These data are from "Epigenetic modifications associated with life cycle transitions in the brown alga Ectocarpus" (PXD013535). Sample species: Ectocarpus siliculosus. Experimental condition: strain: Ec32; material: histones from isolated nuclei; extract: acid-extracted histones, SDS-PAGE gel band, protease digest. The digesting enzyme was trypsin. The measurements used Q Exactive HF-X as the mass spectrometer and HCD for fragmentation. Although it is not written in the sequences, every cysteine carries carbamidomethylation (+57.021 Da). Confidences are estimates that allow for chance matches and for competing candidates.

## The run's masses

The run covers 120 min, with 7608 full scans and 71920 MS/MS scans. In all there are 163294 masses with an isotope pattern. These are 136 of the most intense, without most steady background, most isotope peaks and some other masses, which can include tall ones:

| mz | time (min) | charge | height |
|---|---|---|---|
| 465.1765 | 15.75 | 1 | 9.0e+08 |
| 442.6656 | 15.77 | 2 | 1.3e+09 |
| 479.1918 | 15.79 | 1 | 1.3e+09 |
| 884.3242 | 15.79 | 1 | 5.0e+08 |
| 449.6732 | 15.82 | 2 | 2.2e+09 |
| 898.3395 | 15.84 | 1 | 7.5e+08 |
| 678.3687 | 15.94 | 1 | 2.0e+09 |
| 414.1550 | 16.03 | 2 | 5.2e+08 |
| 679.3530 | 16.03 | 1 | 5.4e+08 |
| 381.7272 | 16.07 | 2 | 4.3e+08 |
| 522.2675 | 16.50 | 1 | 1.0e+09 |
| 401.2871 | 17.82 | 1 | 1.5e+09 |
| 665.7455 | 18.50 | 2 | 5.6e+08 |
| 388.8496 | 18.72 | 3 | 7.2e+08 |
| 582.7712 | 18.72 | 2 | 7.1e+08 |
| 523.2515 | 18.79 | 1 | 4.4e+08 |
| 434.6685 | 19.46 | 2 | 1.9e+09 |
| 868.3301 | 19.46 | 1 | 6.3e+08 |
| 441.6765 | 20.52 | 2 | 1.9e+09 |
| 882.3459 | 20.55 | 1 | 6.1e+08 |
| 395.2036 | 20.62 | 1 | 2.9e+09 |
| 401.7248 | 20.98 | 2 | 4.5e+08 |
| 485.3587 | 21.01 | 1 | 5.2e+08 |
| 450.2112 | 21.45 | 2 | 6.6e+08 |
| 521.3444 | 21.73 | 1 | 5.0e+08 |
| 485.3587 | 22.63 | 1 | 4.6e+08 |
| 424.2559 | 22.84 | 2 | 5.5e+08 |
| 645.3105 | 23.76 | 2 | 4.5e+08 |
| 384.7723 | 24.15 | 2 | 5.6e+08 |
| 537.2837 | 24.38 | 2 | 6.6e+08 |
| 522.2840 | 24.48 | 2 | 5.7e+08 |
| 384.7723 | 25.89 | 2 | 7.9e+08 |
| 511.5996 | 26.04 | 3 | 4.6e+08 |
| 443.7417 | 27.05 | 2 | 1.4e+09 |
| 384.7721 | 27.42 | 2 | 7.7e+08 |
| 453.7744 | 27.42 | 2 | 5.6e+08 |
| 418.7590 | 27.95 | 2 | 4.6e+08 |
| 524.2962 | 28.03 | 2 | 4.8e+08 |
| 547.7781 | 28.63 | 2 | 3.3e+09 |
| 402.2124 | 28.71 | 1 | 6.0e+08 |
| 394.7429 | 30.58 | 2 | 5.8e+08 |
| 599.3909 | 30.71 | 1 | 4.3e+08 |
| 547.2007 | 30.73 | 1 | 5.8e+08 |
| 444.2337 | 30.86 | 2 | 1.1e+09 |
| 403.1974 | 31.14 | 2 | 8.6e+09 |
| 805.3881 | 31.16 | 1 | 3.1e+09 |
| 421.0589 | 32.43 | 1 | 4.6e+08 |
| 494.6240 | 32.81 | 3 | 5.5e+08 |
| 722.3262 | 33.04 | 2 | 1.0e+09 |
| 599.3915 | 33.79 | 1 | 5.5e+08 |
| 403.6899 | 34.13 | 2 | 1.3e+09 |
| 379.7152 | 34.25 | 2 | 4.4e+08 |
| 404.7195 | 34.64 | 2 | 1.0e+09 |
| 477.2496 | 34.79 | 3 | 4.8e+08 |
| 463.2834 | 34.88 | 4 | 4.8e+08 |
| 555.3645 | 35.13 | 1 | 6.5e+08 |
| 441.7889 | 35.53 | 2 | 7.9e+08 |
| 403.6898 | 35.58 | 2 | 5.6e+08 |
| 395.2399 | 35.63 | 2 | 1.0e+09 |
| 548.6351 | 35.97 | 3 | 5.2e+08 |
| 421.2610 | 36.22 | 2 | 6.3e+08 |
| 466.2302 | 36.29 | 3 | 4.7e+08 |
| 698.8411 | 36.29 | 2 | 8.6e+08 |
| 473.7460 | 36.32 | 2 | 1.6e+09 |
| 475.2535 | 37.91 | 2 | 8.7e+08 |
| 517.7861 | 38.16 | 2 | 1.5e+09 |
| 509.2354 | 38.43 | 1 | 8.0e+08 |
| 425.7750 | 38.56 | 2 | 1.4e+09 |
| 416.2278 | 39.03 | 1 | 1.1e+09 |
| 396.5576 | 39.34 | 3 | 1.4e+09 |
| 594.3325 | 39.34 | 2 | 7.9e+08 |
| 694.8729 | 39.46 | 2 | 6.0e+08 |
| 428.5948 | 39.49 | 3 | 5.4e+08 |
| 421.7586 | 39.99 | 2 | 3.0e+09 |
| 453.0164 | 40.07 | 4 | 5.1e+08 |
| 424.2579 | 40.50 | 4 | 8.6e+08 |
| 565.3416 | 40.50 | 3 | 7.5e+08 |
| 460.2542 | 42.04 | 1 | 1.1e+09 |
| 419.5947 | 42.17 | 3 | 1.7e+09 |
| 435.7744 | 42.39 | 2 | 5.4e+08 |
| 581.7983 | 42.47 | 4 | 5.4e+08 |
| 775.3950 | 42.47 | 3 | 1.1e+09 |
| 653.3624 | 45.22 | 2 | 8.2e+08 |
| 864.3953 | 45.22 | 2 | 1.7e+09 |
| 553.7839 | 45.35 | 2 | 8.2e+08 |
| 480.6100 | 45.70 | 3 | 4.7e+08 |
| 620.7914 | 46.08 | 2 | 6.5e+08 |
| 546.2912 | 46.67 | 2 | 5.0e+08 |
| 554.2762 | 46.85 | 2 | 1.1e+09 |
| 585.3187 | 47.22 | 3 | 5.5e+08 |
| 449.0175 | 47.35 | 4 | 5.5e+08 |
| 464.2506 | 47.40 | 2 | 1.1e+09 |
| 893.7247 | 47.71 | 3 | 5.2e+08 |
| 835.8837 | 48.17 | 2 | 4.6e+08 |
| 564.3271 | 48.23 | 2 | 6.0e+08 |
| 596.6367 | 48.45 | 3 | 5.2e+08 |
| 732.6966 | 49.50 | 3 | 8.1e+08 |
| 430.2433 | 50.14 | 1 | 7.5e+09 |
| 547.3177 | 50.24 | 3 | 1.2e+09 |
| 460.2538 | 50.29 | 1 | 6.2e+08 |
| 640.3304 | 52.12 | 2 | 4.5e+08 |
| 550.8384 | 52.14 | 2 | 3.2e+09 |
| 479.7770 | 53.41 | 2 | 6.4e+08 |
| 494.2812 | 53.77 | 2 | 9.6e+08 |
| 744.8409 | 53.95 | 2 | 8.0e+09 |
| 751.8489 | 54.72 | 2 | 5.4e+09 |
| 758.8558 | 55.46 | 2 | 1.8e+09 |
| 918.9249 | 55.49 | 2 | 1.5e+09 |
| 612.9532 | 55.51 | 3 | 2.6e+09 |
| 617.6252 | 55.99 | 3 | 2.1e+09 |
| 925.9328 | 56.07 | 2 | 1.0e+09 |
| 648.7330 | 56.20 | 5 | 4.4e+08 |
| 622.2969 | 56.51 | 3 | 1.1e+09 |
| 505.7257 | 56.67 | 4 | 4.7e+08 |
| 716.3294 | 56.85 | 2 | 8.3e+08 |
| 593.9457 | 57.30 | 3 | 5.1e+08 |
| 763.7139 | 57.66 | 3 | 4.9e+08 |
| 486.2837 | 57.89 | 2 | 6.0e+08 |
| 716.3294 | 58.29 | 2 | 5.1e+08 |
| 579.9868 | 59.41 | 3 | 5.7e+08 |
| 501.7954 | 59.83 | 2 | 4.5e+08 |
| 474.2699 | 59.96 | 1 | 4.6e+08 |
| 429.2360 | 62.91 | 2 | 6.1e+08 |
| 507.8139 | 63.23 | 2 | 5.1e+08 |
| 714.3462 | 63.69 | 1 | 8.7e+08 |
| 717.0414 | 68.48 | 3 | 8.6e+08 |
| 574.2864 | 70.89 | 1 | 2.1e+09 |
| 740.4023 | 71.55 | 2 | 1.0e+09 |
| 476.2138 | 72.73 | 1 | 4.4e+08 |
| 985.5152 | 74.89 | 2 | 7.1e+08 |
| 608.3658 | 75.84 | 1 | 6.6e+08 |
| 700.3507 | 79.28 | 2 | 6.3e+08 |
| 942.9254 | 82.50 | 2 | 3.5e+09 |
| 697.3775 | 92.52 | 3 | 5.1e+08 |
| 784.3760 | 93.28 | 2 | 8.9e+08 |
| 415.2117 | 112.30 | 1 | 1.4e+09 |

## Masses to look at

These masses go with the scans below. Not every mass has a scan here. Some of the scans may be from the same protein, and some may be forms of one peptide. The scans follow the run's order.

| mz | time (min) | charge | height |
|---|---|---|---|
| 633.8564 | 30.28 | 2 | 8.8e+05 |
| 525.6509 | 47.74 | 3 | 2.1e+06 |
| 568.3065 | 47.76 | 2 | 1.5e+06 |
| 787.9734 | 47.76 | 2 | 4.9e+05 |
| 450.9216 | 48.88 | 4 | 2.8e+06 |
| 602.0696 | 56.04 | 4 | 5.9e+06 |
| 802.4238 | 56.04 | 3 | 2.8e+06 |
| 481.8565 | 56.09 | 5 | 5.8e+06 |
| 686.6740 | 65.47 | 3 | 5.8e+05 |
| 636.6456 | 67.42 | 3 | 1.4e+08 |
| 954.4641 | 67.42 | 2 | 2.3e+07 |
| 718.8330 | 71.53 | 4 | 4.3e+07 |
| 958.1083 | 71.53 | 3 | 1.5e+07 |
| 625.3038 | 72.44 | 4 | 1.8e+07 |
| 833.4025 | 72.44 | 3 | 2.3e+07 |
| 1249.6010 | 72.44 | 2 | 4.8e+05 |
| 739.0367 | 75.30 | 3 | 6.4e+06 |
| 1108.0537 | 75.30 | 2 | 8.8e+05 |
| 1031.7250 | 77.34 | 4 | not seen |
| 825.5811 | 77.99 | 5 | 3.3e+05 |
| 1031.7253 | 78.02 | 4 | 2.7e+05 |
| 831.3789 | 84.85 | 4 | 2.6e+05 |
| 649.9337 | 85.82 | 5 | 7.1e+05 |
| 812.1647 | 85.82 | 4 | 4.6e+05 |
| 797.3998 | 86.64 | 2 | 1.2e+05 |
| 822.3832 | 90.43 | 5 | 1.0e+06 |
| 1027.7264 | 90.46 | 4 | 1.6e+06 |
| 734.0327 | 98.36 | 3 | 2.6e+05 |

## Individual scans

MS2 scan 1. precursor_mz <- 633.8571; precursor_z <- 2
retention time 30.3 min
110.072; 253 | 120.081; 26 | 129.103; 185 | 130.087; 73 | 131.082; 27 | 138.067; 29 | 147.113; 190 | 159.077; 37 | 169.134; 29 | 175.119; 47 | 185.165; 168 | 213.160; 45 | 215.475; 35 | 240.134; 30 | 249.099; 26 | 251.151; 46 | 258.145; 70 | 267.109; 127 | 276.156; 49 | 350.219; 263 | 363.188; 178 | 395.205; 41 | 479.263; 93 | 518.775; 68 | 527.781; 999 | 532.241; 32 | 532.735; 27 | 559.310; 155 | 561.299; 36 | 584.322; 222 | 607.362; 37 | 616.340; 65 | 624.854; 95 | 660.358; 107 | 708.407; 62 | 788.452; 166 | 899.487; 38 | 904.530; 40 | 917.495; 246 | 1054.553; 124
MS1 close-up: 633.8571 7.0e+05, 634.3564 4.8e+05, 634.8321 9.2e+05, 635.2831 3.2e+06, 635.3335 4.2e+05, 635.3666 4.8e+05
Fragment assignments:
y1 +K 147.113
y2 +E 276.156
y3 +S 363.188
y5 +PV 559.310
y6 +T 660.358
y7 +K 788.452
y8 +E 917.495
y9 +H 1054.553
y9++ 527.781
y10++ +L 584.322
b2 +VL 213.160
b3 +H 350.219
b4 +E 479.263
b5 +K 607.362
b6 +T 708.407
b8 +PV 904.530
y1-H2O 129.103
y1-NH3 130.087
y2-H2O 258.145
y8-H2O 899.487
y9-H2O++ 518.775
a2 185.165
prec-H2O++ 624.854
int(HE-H2O) 249.099
int(LH) 251.151
int(HE) 267.109
int(HEK) 395.205
imm H 110.072
Sequences that fit:
1. VLHEKTPVSEK | confident, 99%

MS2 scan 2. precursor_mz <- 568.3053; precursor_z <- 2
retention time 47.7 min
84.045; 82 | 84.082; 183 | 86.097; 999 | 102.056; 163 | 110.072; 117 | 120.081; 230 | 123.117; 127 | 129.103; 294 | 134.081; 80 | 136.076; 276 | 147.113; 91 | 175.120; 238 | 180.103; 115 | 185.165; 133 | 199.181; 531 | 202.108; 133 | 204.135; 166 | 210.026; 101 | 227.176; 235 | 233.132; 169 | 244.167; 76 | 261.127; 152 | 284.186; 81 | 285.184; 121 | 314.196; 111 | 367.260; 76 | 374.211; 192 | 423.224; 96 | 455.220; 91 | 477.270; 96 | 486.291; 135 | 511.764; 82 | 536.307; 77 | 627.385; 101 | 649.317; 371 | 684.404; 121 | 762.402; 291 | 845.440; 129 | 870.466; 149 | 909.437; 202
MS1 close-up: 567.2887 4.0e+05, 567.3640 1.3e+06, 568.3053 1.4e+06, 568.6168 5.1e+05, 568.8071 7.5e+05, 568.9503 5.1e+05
Fragment assignments:
y1 +K 147.113
y2 +G 204.135
y5 +SSV 477.270
y7 +GD 649.317
y8 +I 762.402
y9 +M(+15.99) 909.437
y9++ 455.220
y10++ +L 511.764
b2 +IL 227.176
b3 +M(+15.99) 374.211
y1-H2O 129.103
y9-CH4SO 845.440
y9-CH4SO++ 423.224
a2 199.181
prec-CH4SO++ 536.307
int(LM(+15.99)-CO) 233.132
int(LM(+15.99)) 261.127
imm K-NH3 84.082
imm L/I 86.097
Sequences that fit:
1. ILM(+15.99)IGDSSVGK | confident, 99%

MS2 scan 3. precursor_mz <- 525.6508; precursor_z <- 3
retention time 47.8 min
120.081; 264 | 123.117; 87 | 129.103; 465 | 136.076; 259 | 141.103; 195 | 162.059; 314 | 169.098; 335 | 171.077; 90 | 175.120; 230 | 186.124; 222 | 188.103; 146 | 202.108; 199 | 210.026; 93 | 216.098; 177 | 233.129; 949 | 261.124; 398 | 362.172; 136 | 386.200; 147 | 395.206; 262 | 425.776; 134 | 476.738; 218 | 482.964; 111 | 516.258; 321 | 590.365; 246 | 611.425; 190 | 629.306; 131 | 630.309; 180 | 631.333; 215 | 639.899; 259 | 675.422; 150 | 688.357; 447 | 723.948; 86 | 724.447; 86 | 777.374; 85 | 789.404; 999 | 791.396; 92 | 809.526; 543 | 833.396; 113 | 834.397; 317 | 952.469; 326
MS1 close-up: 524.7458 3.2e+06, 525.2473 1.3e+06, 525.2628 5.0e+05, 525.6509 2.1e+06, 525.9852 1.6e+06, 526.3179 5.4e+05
Fragment assignments:
y1 +R 175.120
y5 611.425
y7 +PT 809.526
y12++ 590.365
y13++ +V 639.899
y14++ +A 675.422
y15++ +P 723.948
y15+++ 482.964
y15++ isotope 724.447
Sequences that fit:
1. GAPAVGGAGKPTPLLIR | probable, 90%

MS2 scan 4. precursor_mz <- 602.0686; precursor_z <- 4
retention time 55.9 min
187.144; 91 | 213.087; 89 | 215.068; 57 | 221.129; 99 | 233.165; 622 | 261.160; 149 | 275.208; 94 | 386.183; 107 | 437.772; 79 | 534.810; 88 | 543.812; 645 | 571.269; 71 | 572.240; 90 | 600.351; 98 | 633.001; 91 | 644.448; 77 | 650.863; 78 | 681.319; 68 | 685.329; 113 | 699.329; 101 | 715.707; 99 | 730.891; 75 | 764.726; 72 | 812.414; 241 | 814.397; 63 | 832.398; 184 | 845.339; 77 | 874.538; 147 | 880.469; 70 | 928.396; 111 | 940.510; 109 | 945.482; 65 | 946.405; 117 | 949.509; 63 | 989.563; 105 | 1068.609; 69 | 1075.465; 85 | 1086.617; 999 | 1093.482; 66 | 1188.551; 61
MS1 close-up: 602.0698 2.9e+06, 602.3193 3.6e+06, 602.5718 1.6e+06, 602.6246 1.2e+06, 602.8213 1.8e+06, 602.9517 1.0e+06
Fragment assignments:
y2 +KK 275.208
y5 +KQI 644.448
y7 +TE 874.538
y7++ 437.772
y8 +D 989.563
y9 +P 1086.617
y9++ 543.812
y10++ +L 600.351
y12++ +CT 730.891
y15++ +ADI 880.469
y16+++ +H 633.001
y18+++ +TF 715.707
y19+++ +F 764.726
b2 +LF 261.160
b7 832.398
b8 +I 945.482
y9-H2O 1068.609
y9-H2O++ 534.810
b7-H2O 814.397
b10-H2O 1188.551
a2 233.165
int(PD) 213.087
int(TFH) 386.183
int(PDTEK) 571.269
int(PDTEKQ) 699.329
Sequences that fit:
1. LFTFHADICTLPDTEKQIKK | confident, 99%

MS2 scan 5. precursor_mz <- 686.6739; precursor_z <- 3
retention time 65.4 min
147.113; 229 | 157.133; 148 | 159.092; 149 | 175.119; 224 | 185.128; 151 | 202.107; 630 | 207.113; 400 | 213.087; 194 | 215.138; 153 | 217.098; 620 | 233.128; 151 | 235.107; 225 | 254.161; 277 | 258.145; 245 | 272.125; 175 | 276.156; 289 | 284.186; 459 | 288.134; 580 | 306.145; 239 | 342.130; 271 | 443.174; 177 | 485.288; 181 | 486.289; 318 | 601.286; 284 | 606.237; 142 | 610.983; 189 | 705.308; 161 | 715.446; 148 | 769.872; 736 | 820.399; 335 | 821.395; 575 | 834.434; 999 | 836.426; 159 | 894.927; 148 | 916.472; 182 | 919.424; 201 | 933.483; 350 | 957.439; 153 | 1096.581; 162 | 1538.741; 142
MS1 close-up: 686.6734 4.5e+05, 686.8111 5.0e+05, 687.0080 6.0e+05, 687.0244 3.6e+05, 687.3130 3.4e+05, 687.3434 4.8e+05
Fragment assignments:
y1 +K 147.113
y2 +E 276.156
y7 834.434
y9 +YV 1096.581
y13 1538.741
y13++ 769.872
y14++ +T 820.399
b2 +FS 235.107
b3 +A 306.145
y2-H2O 258.145
y8-NH3 916.472
b2-H2O 217.098
b3-H2O 288.134
a2 207.113
int(AL-CO) 157.133
int(AL) 185.128
int(PD) 213.087
int(LT) 215.138
int(PDE) 342.130
int(PDETY) 606.237
int(PDETYV) 705.308
Sequences that fit:
1. FSALTPDETYVPKAFDEK | probable, 90%

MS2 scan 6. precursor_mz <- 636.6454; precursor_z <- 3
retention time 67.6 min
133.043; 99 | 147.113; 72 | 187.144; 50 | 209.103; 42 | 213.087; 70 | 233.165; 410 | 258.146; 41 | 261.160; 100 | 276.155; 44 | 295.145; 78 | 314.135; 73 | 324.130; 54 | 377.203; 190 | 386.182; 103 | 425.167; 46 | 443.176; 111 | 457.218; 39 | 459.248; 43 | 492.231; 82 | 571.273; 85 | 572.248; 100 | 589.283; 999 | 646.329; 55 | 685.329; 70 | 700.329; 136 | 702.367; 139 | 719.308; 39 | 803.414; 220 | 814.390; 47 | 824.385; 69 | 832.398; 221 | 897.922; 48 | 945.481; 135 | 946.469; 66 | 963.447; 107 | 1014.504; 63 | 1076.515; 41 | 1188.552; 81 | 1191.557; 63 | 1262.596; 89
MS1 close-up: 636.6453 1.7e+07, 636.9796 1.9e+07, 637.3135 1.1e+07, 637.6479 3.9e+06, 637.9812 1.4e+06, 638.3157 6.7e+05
Against scan 4, this peptide measures about 497.33 Da lighter. Shared peaks include scan 4's b2, b7 and b8. Shifted by that mass, divided by the ion's charge: that scan's y5 to 147.113 (y1 here), y7 to 377.203 (y3 here), y8 to 492.231 (y4 here), y9 to 589.283 (y5 here), y9++ to 295.145 (y5++ here).
Fragment assignments:
y1 +K 147.113
y2 +E 276.155
y3 +T 377.203
y4 +D 492.231
y5 +P 589.283
y5++ 295.145
y6 +L 702.367
y7 +T 803.414
y8 +C 963.447
y10 +DI 1191.557
y11 +A 1262.596
y12++ +H 700.329
y14++ +TF 824.385
y15++ +F 897.922
b2 +LF 261.160
b5 +TFH 646.329
b7 +AD 832.398
b8 +I 945.481
y2-H2O 258.146
y5-H2O 571.273
b7-H2O 814.390
b10-H2O 1188.552
a2 233.165
int(HA) 209.103
int(PD) 213.087
int(PDT) 314.135
int(HAD) 324.130
int(TFH) 386.182
int(PDTE) 443.176
int(TFHA) 457.218
imm C(cam) 133.043
Sequences that fit:
1. LFTFHADICTLPDTEK | confident, 99%

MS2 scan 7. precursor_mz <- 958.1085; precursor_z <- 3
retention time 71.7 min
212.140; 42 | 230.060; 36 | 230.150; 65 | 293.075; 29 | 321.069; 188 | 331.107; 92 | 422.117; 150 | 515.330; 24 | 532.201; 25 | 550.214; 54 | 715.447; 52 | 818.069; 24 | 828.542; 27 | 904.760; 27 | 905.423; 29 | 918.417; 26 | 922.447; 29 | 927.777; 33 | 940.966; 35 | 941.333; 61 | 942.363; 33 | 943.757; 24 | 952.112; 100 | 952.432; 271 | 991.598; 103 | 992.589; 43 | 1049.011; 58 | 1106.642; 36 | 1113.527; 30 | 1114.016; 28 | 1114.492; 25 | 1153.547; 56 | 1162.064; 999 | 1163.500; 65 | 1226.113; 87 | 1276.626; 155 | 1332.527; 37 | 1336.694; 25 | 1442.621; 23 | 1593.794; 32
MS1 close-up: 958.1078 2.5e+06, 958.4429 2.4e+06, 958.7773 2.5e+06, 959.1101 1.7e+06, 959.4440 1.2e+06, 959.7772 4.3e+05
Fragment assignments:
y4 515.330
y6 +SL 715.447
y7 +L 828.542
y8 +Y 991.598
y9 +D 1106.642
y11 +TE 1336.694
y13 +PC 1593.794
y15++ +RM 940.966
y17++ +SE 1049.011
y18++ +E 1113.527
y19++ +P 1162.064
y20++ +K 1226.113
y21++ +T 1276.626
y22+++ +C 904.760
b2 +CC 321.069
b3 +T 422.117
b4 +K 550.214
y19-NH3++ 1153.547
b4-H2O 532.201
a2 293.075
prec-H2O+++ 952.112
prec-NH3+++ 952.432
int(TK-H2O) 212.140
int(TK) 230.150
Sequences that fit:
1. CCTKPESERMPCTEDYLSLILNR | confident, 99%

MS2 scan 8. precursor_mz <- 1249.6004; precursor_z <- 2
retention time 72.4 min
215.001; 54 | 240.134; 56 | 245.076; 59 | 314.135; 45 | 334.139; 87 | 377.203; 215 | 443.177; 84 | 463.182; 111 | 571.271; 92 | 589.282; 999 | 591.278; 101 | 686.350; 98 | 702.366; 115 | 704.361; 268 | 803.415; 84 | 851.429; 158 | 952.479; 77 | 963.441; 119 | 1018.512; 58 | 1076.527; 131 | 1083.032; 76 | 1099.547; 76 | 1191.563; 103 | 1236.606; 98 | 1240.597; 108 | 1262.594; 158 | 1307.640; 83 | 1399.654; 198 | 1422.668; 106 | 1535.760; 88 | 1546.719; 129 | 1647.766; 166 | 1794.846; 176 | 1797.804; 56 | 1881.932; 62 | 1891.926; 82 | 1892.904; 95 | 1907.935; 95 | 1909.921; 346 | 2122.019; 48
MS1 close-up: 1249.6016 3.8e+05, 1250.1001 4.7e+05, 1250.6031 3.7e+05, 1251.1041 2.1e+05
Against scan 6, this peptide measures about 590.27 Da heavier. The peaks in common include that scan's y3, y5, y6, y7, y8, y10 and y11. Shifted by that mass: scan 6's b2 to 851.429 (b7 here), b5 to 1236.606 (b10 here), b7 to 1422.668 (b12 here), b8 to 1535.760 (b13 here).
Fragment assignments:
y3 +TEK 377.203
y5 +PD 589.282
y6 +L 702.366
y7 +T 803.415
y8 +C 963.441
y9 +I 1076.527
y10 +D 1191.563
y11 +A 1262.594
y12 +H 1399.654
y13 +F 1546.719
y14 +T 1647.766
y15 +F 1794.846
y16 +L 1907.935
y17++ +K 1018.512
y18++ +E 1083.032
b3 +AFD 334.139
b4 +E 463.182
b5 +K 591.278
b6 +L 704.361
b7 +F 851.429
b8 +T 952.479
b9 +F 1099.547
b10 +H 1236.606
b11 +A 1307.640
b12 +D 1422.668
b13 +I 1535.760
b16 +CTL 1909.921
y5-H2O 571.271
b6-H2O 686.350
b16-NH3 1892.904
a16 1881.932
prec-H2O++ 1240.597
int(DE) 245.076
int(PDT) 314.135
int(PDTE) 443.177
Sequences that fit:
1. AFDEKLFTFHADICTLPDTEK | confident, 99%

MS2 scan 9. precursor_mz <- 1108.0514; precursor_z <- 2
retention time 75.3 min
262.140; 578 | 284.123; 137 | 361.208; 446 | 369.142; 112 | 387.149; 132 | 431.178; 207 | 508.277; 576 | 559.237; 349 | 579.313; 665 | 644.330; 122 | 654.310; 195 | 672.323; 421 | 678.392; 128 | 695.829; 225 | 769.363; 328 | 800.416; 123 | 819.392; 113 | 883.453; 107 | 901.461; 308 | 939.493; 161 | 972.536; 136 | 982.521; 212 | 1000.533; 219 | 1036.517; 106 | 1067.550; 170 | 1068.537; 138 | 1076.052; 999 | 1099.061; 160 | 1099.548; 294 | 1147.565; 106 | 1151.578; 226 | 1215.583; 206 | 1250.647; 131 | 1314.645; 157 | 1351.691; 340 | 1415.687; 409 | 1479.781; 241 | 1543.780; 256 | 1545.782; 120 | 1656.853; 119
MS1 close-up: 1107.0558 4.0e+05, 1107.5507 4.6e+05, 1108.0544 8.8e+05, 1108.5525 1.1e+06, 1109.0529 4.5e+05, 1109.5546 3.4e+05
Fragment assignments:
y2 +DK 262.140
y3 +V 361.208
y4 +F 508.277
y5 +A 579.313
y6 +V 678.392
y8 +NF 939.493
y9 +E 1068.537
y10 +M(+15.99) 1215.583
y11 +V 1314.645
y12 +T 1415.687
y13 +K 1543.780
y14 +L 1656.853
b4 431.178
b5 +Q 559.237
b6 +L 672.323
b7 +K 800.416
b8 +T 901.461
b9 +V 1000.533
b10 +M(+15.99) 1147.565
b12++ +EN 695.829
b13++ +F 769.363
y10-CH4SO 1151.578
y11-CH4SO 1250.647
y12-CH4SO 1351.691
y13-CH4SO 1479.781
b3-H2O 284.123
b6-H2O 654.310
b8-H2O 883.453
b9-H2O 982.521
a6 644.330
a9 972.536
prec-CH4SO++ 1076.052
prec-H2O++ 1099.061
prec-NH3++ 1099.548
int(EEQ-H2O) 369.142
int(EEQ) 387.149
Sequences that fit:
1. ATEEQLKTVM(+15.99)ENFVAFVDK | confident, 99%

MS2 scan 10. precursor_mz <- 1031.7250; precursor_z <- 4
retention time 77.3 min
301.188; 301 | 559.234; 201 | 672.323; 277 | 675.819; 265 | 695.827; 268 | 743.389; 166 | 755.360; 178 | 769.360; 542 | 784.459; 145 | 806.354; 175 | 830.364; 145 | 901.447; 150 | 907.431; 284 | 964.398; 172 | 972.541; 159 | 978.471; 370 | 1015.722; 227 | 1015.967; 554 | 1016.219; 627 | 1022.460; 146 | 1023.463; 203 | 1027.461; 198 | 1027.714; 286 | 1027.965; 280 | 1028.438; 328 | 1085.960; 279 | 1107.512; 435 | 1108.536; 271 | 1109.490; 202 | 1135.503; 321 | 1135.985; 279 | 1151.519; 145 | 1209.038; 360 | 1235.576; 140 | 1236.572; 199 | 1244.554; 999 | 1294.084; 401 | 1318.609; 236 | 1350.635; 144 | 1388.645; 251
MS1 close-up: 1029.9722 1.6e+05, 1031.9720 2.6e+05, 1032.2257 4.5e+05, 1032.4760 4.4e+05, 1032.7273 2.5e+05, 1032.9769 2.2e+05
Against scan 9, the neutral mass is about 1908.78 Da heavier. Shared peaks include that scan's b5, b6, b8, b12++ and b13++.
Fragment assignments:
y3 +GPK 301.188
y8 907.431
y9 +A 978.471
y10 +E 1107.512
y12 +DK 1350.635
y12++ 675.819
y17++ 964.398
y18++ +K 1028.438
y19++ +D 1085.960
y20++ +V 1135.503
y21++ +F 1209.038
y21+++ 806.354
y22++ +A 1244.554
y23++ +V 1294.084
y30+++ 1151.519
b5 559.234
b6 +L 672.323
b8 +KT 901.447
b12++ 695.827
b13++ +F 769.360
prec-CH4SO++++ 1015.722
prec-NH3++++ 1027.461
prec-CH4SO++++ isotope 1015.967
prec-CH4SO++++ 2nd isotope 1016.219
prec-NH3++++ isotope 1027.714
prec-NH3++++ 2nd isotope 1027.965
Sequences that fit:
1. ATEEQLKTVM(+15.99)ENFVAFVDKCCAADDKEACFAVEGPK | probable, 90%

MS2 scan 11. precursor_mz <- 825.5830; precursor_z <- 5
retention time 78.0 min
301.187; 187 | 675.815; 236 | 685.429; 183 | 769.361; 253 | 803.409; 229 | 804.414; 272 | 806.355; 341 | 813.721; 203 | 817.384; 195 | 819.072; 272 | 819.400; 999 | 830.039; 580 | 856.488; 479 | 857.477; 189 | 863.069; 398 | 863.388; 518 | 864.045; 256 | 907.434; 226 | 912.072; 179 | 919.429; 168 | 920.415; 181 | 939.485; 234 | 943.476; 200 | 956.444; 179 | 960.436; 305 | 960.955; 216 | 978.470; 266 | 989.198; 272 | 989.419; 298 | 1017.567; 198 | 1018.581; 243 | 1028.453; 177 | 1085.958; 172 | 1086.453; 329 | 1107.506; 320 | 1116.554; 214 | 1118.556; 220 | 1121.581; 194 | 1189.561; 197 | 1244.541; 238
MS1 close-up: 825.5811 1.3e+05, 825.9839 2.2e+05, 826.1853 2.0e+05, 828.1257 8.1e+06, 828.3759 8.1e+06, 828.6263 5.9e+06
The same neutral mass as scan 10, at another charge. Shared peaks include that scan's y8, y9, y10, y12++, y18++, y19++, y21+++ and y22++.
Fragment assignments:
y3 +GPK 301.187
y8 907.434
y9 +A 978.470
y10 +E 1107.506
y12++ +DK 675.815
y18++ 1028.453
y19++ +D 1085.958
y21+++ +FV 806.355
y22++ +A 1244.541
y22+++ 830.039
y23+++ +V 863.069
y24+++ +F 912.072
b13++ 769.361
b22+++ 863.388
b16-NH3++ 919.429
y19++ isotope 1086.453
Sequences that fit:
1. ATEEQLKTVM(+15.99)ENFVAFVDKCCAADDKEACFAVEGPK | probable, 90%

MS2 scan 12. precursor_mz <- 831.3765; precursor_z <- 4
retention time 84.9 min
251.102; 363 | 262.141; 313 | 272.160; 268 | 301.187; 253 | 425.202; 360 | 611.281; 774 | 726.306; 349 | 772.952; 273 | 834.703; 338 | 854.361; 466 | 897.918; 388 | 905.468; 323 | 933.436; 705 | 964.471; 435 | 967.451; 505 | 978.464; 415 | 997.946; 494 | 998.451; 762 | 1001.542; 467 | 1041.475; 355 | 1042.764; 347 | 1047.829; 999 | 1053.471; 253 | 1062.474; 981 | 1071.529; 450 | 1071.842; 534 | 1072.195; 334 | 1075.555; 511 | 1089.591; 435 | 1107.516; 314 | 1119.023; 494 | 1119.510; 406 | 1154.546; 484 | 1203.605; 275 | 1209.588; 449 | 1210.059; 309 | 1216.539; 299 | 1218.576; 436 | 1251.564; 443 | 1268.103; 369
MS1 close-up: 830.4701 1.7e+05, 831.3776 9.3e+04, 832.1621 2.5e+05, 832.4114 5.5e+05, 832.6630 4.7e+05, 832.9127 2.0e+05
Fragment assignments:
y3 +GPK 301.187
y9 978.464
y10 +E 1107.516
y22++ 1251.564
y22+++ 834.703
y27+++ 1041.475
y11-NH3 1218.576
Sequences that fit:
1. TVMENFVAFVDK(+14.02)CCAADDKEACFAVEGPK | unlikely, 30%
2. TVMENFVAFVDKCCAADDK(+14.02)EACFAVEGPK | unlikely, 30%
The site of the modification is ambiguous.
Likely interfering peptide: LASYLDKVQALEEANNDLENKIQDWYDK/4 at m/z 832.16, with y2 262.141, b3 272.160, y3 425.202, y4 611.281, y5 726.306, y7 967.451, b10 1089.591, y9 1209.588

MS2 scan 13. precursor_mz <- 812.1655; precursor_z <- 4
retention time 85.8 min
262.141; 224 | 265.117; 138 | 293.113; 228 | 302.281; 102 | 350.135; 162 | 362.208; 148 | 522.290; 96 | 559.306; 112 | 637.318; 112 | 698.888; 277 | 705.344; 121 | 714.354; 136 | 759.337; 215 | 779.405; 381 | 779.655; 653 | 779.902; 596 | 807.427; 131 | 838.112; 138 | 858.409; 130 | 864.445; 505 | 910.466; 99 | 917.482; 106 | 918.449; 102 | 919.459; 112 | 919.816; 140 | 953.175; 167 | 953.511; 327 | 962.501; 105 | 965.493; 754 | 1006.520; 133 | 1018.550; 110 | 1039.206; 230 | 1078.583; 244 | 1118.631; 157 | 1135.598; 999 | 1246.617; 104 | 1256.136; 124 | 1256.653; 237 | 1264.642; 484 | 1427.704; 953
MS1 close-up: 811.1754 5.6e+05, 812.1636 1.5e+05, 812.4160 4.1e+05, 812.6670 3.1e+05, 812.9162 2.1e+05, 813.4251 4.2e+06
Fragment assignments:
y5 559.306
y8 +EKT 917.482
y17++ 1018.550
y19++ +SL 1118.631
y24+++ 953.175
y25+++ +C 1006.520
y26++++ +P 779.405
b15++ 910.466
y12-NH3++ 705.344
y16-NH3++ 953.511
y26++++ isotope 779.655
y26++++ 2nd isotope 779.902
Sequences that fit:
1. MPCTEDYLSLILNRLCVLHEKTPVSEK | probable, 90%

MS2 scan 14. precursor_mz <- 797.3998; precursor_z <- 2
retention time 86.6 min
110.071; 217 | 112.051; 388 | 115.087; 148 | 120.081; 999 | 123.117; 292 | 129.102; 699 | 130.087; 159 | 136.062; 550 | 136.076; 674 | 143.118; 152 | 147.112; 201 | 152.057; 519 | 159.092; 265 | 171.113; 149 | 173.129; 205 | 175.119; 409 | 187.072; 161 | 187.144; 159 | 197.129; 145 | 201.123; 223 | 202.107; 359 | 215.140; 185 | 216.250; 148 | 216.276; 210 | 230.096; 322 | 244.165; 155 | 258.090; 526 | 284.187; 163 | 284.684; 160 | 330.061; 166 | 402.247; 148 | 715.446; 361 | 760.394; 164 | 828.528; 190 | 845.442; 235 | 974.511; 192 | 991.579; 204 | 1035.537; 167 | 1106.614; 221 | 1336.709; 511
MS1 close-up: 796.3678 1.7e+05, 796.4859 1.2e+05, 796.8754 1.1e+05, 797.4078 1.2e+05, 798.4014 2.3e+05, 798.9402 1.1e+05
Against scan 7, the neutral mass is about 1278.52 Da lighter. Shared peaks include scan 7's y6, y7 and y11.
Fragment assignments:
y1 +R 175.119
y3 +LN 402.247
y6 +SLI 715.446
y7 +L 828.528
y9 +DY 1106.614
y11 +TE 1336.709
b2 +PC 258.090
a2 230.096
imm Y 136.076
Sequences that fit:
1. PCTEDYLSLILNR | confident, 99%

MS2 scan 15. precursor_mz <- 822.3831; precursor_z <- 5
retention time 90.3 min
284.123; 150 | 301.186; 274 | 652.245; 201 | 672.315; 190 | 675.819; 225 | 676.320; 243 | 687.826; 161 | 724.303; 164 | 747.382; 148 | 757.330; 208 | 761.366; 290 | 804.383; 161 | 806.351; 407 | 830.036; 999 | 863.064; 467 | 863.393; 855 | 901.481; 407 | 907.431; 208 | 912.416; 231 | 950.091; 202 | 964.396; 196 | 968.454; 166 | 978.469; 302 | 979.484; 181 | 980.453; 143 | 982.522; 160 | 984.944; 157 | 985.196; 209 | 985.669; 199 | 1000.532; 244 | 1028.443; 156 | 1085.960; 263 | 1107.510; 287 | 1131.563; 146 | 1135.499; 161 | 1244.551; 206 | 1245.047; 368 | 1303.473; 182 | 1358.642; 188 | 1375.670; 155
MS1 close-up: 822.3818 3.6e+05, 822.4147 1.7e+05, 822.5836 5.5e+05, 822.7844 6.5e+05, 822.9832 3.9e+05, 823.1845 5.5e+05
Relative to scan 10, this peptide measures about 15.99 Da lighter. The peaks in common include that scan's y10, y12++, y17++, y18++, y19++, y20++, y21+++ and y22++. Moved by the same mass, divided by the ion's charge: scan 10's b12++ to 687.826, b13++ to 761.366.
Fragment assignments:
y3 +GPK 301.186
y8 907.431
y9 +A 978.469
y10 +E 1107.510
y12++ +DK 675.819
y15++ +AAD 804.383
y17++ +CC 964.396
y18++ +K 1028.443
y19++ +D 1085.960
y19+++ 724.303
y20++ +V 1135.499
y20+++ 757.330
y21+++ +F 806.351
y22++ +A 1244.551
y22+++ 830.036
y23+++ +V 863.064
y25+++ +NF 950.091
b6 672.315
b9 +KTV 1000.532
b10 +M 1131.563
b12++ +EN 687.826
b13++ +F 761.366
b3-H2O 284.123
b9-H2O 982.522
y12++ isotope 676.320
y23+++ isotope 863.393
y22++ isotope 1245.047
Sequences that fit:
1. ATEEQLKTVMENFVAFVDKCCAADDKEACFAVEGPK | confident, 99%

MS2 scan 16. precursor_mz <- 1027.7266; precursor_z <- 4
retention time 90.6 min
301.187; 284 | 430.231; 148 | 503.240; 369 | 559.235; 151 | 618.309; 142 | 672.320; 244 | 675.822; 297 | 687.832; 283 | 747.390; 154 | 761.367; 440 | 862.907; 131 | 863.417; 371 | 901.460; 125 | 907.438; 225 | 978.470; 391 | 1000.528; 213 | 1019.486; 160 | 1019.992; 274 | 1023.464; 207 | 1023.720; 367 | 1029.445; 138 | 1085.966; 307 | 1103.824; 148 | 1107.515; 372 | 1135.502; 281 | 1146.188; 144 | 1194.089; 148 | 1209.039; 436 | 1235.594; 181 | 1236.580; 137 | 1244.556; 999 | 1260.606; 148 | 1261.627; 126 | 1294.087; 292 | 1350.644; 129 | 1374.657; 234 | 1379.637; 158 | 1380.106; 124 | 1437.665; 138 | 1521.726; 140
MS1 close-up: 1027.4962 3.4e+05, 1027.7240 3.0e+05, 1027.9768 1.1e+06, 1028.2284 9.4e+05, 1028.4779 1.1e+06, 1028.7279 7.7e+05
Same neutral mass as scan 15, at another charge and at about the same time. Shared peaks include that scan's y3, y8, y9, y10, y12++, y19++, y20++ and y22++.
Fragment assignments:
y3 +GPK 301.187
y4 +E 430.231
y8 907.438
y9 +A 978.470
y10 +E 1107.515
y11 +K 1235.594
y11++ 618.309
y12 +D 1350.644
y12++ 675.822
y19++ 1085.966
y20++ +V 1135.502
y21++ +F 1209.039
y22++ +A 1244.556
y23++ +V 1294.087
y30+++ 1146.188
b5 559.235
b6 +L 672.320
b8 +KT 901.460
b9 +V 1000.528
b11 +ME 1260.606
b12 +N 1374.657
b12++ 687.832
b13 +F 1521.726
b13++ 761.367
b24++ 1379.637
prec-NH3++++ 1023.464
prec-NH3++++ isotope 1023.720
Sequences that fit:
1. ATEEQLKTVMENFVAFVDKCCAADDKEACFAVEGPK | confident, 99%

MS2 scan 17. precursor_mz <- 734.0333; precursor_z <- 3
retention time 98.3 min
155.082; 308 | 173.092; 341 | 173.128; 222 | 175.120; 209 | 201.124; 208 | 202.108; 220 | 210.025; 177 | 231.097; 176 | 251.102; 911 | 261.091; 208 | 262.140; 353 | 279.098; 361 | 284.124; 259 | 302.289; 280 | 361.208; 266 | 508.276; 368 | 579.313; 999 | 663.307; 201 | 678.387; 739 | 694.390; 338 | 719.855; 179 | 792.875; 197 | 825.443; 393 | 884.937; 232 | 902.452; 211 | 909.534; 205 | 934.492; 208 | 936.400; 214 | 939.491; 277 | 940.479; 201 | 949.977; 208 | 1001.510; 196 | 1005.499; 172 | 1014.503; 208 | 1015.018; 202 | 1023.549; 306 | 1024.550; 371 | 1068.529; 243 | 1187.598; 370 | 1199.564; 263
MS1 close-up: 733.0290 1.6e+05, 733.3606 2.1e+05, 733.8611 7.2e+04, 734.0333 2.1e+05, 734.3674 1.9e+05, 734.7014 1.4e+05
Relative to scan 9, the neutral mass is about 15.01 Da lighter. The peaks in common include that scan's y2, y3, y4, y5, y6, y8 and y9.
Fragment assignments:
y2 +DK 262.140
y3 +V 361.208
y4 +F 508.276
y5 +A 579.313
y6 +V 678.387
y7 +F 825.443
y8 +N 939.491
y9 +E 1068.529
y10 +M 1199.564
y16++ 949.977
y17++ +E 1014.503
b2 +AT 173.092
b8 902.452
b9 +V 1001.510
y17-H2O++ 1005.499
b2-H2O 155.082
b3-H2O 284.124
int(TV-CO) 173.128
int(TV) 201.124
int(TE) 231.097
int(ME) 261.091
Sequences that fit:
1. ATEEQ(+0.98)LKTVMENFVAFVDK | probable, 95%

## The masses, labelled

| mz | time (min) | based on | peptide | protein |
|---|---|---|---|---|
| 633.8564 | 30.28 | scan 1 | VLHEKTPVSEK | ALB of Bos taurus, a contaminant |
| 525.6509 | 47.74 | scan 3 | GAPAVGGAGKPTPLLIR | Rab8D |
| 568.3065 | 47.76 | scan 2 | ILM(+15.99)IGDSSVGK | Rab8D |
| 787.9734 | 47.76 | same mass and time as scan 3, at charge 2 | GAPAVGGAGKPTPLLIR | Rab8D |
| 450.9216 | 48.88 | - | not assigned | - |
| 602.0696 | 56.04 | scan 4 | LFTFHADICTLPDTEKQIKK | ALB of Bos taurus, a contaminant |
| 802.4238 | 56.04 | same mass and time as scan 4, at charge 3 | LFTFHADICTLPDTEKQIKK | ALB of Bos taurus, a contaminant |
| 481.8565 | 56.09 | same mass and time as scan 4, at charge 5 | LFTFHADICTLPDTEKQIKK | ALB of Bos taurus, a contaminant |
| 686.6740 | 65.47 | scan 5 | FSALTPDETYVPKAFDEK | ALB of Bos taurus, a contaminant |
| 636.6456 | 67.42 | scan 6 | LFTFHADICTLPDTEK | ALB of Bos taurus, a contaminant |
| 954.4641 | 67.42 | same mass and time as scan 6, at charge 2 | LFTFHADICTLPDTEK | ALB of Bos taurus, a contaminant |
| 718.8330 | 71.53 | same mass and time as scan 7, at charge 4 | CCTKPESERMPCTEDYLSLILNR | ALB of Bos taurus, a contaminant |
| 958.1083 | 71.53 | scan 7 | CCTKPESERMPCTEDYLSLILNR | ALB of Bos taurus, a contaminant |
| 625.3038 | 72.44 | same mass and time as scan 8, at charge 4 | AFDEKLFTFHADICTLPDTEK | ALB of Bos taurus, a contaminant |
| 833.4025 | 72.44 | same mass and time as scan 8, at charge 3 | AFDEKLFTFHADICTLPDTEK | ALB of Bos taurus, a contaminant |
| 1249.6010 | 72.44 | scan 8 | AFDEKLFTFHADICTLPDTEK | ALB of Bos taurus, a contaminant |
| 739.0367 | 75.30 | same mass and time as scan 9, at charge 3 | ATEEQLKTVM(+15.99)ENFVAFVDK | ALB of Bos taurus, a contaminant |
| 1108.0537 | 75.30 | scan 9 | ATEEQLKTVM(+15.99)ENFVAFVDK | ALB of Bos taurus, a contaminant |
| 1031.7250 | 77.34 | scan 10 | ATEEQLKTVM(+15.99)ENFVAFVDKCCAADDKEACFAVEGPK | ALB of Bos taurus, a contaminant |
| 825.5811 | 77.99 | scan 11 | ATEEQLKTVM(+15.99)ENFVAFVDKCCAADDKEACFAVEGPK | ALB of Bos taurus, a contaminant |
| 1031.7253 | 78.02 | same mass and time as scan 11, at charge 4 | ATEEQLKTVM(+15.99)ENFVAFVDKCCAADDKEACFAVEGPK | ALB of Bos taurus, a contaminant |
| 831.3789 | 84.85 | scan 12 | TVMENFVAFVDK(+14.02)CCAADDKEACFAVEGPK (only a guess) | ALB of Bos taurus, a contaminant, if the peptide is right |
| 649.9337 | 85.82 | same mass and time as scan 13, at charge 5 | MPCTEDYLSLILNRLCVLHEKTPVSEK | ALB of Bos taurus, a contaminant |
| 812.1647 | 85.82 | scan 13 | MPCTEDYLSLILNRLCVLHEKTPVSEK | ALB of Bos taurus, a contaminant |
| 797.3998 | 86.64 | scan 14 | PCTEDYLSLILNR | ALB of Bos taurus, a contaminant |
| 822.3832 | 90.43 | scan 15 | ATEEQLKTVMENFVAFVDKCCAADDKEACFAVEGPK | ALB of Bos taurus, a contaminant |
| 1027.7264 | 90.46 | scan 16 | ATEEQLKTVMENFVAFVDKCCAADDKEACFAVEGPK | ALB of Bos taurus, a contaminant |
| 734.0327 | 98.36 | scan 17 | ATEEQ(+0.98)LKTVMENFVAFVDK | ALB of Bos taurus, a contaminant |

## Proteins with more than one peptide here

- Scans 1, 4, 5, 6, 7, 8, 9, 10, 11, 13, 14, 15, 16 and 17: 10 peptides of Albumin (ALB, P02769, Bos taurus), a common contaminant. These scans cover residues 460-495, 511-548 and 562-597 of its 607 residues. Scan 12 may belong here too.
- Scans 2 and 3: 2 peptides of Rab8D, RAB family GTPase (Rab8D, D7FJP9). These scans cover residues 5-32 of its 223 residues.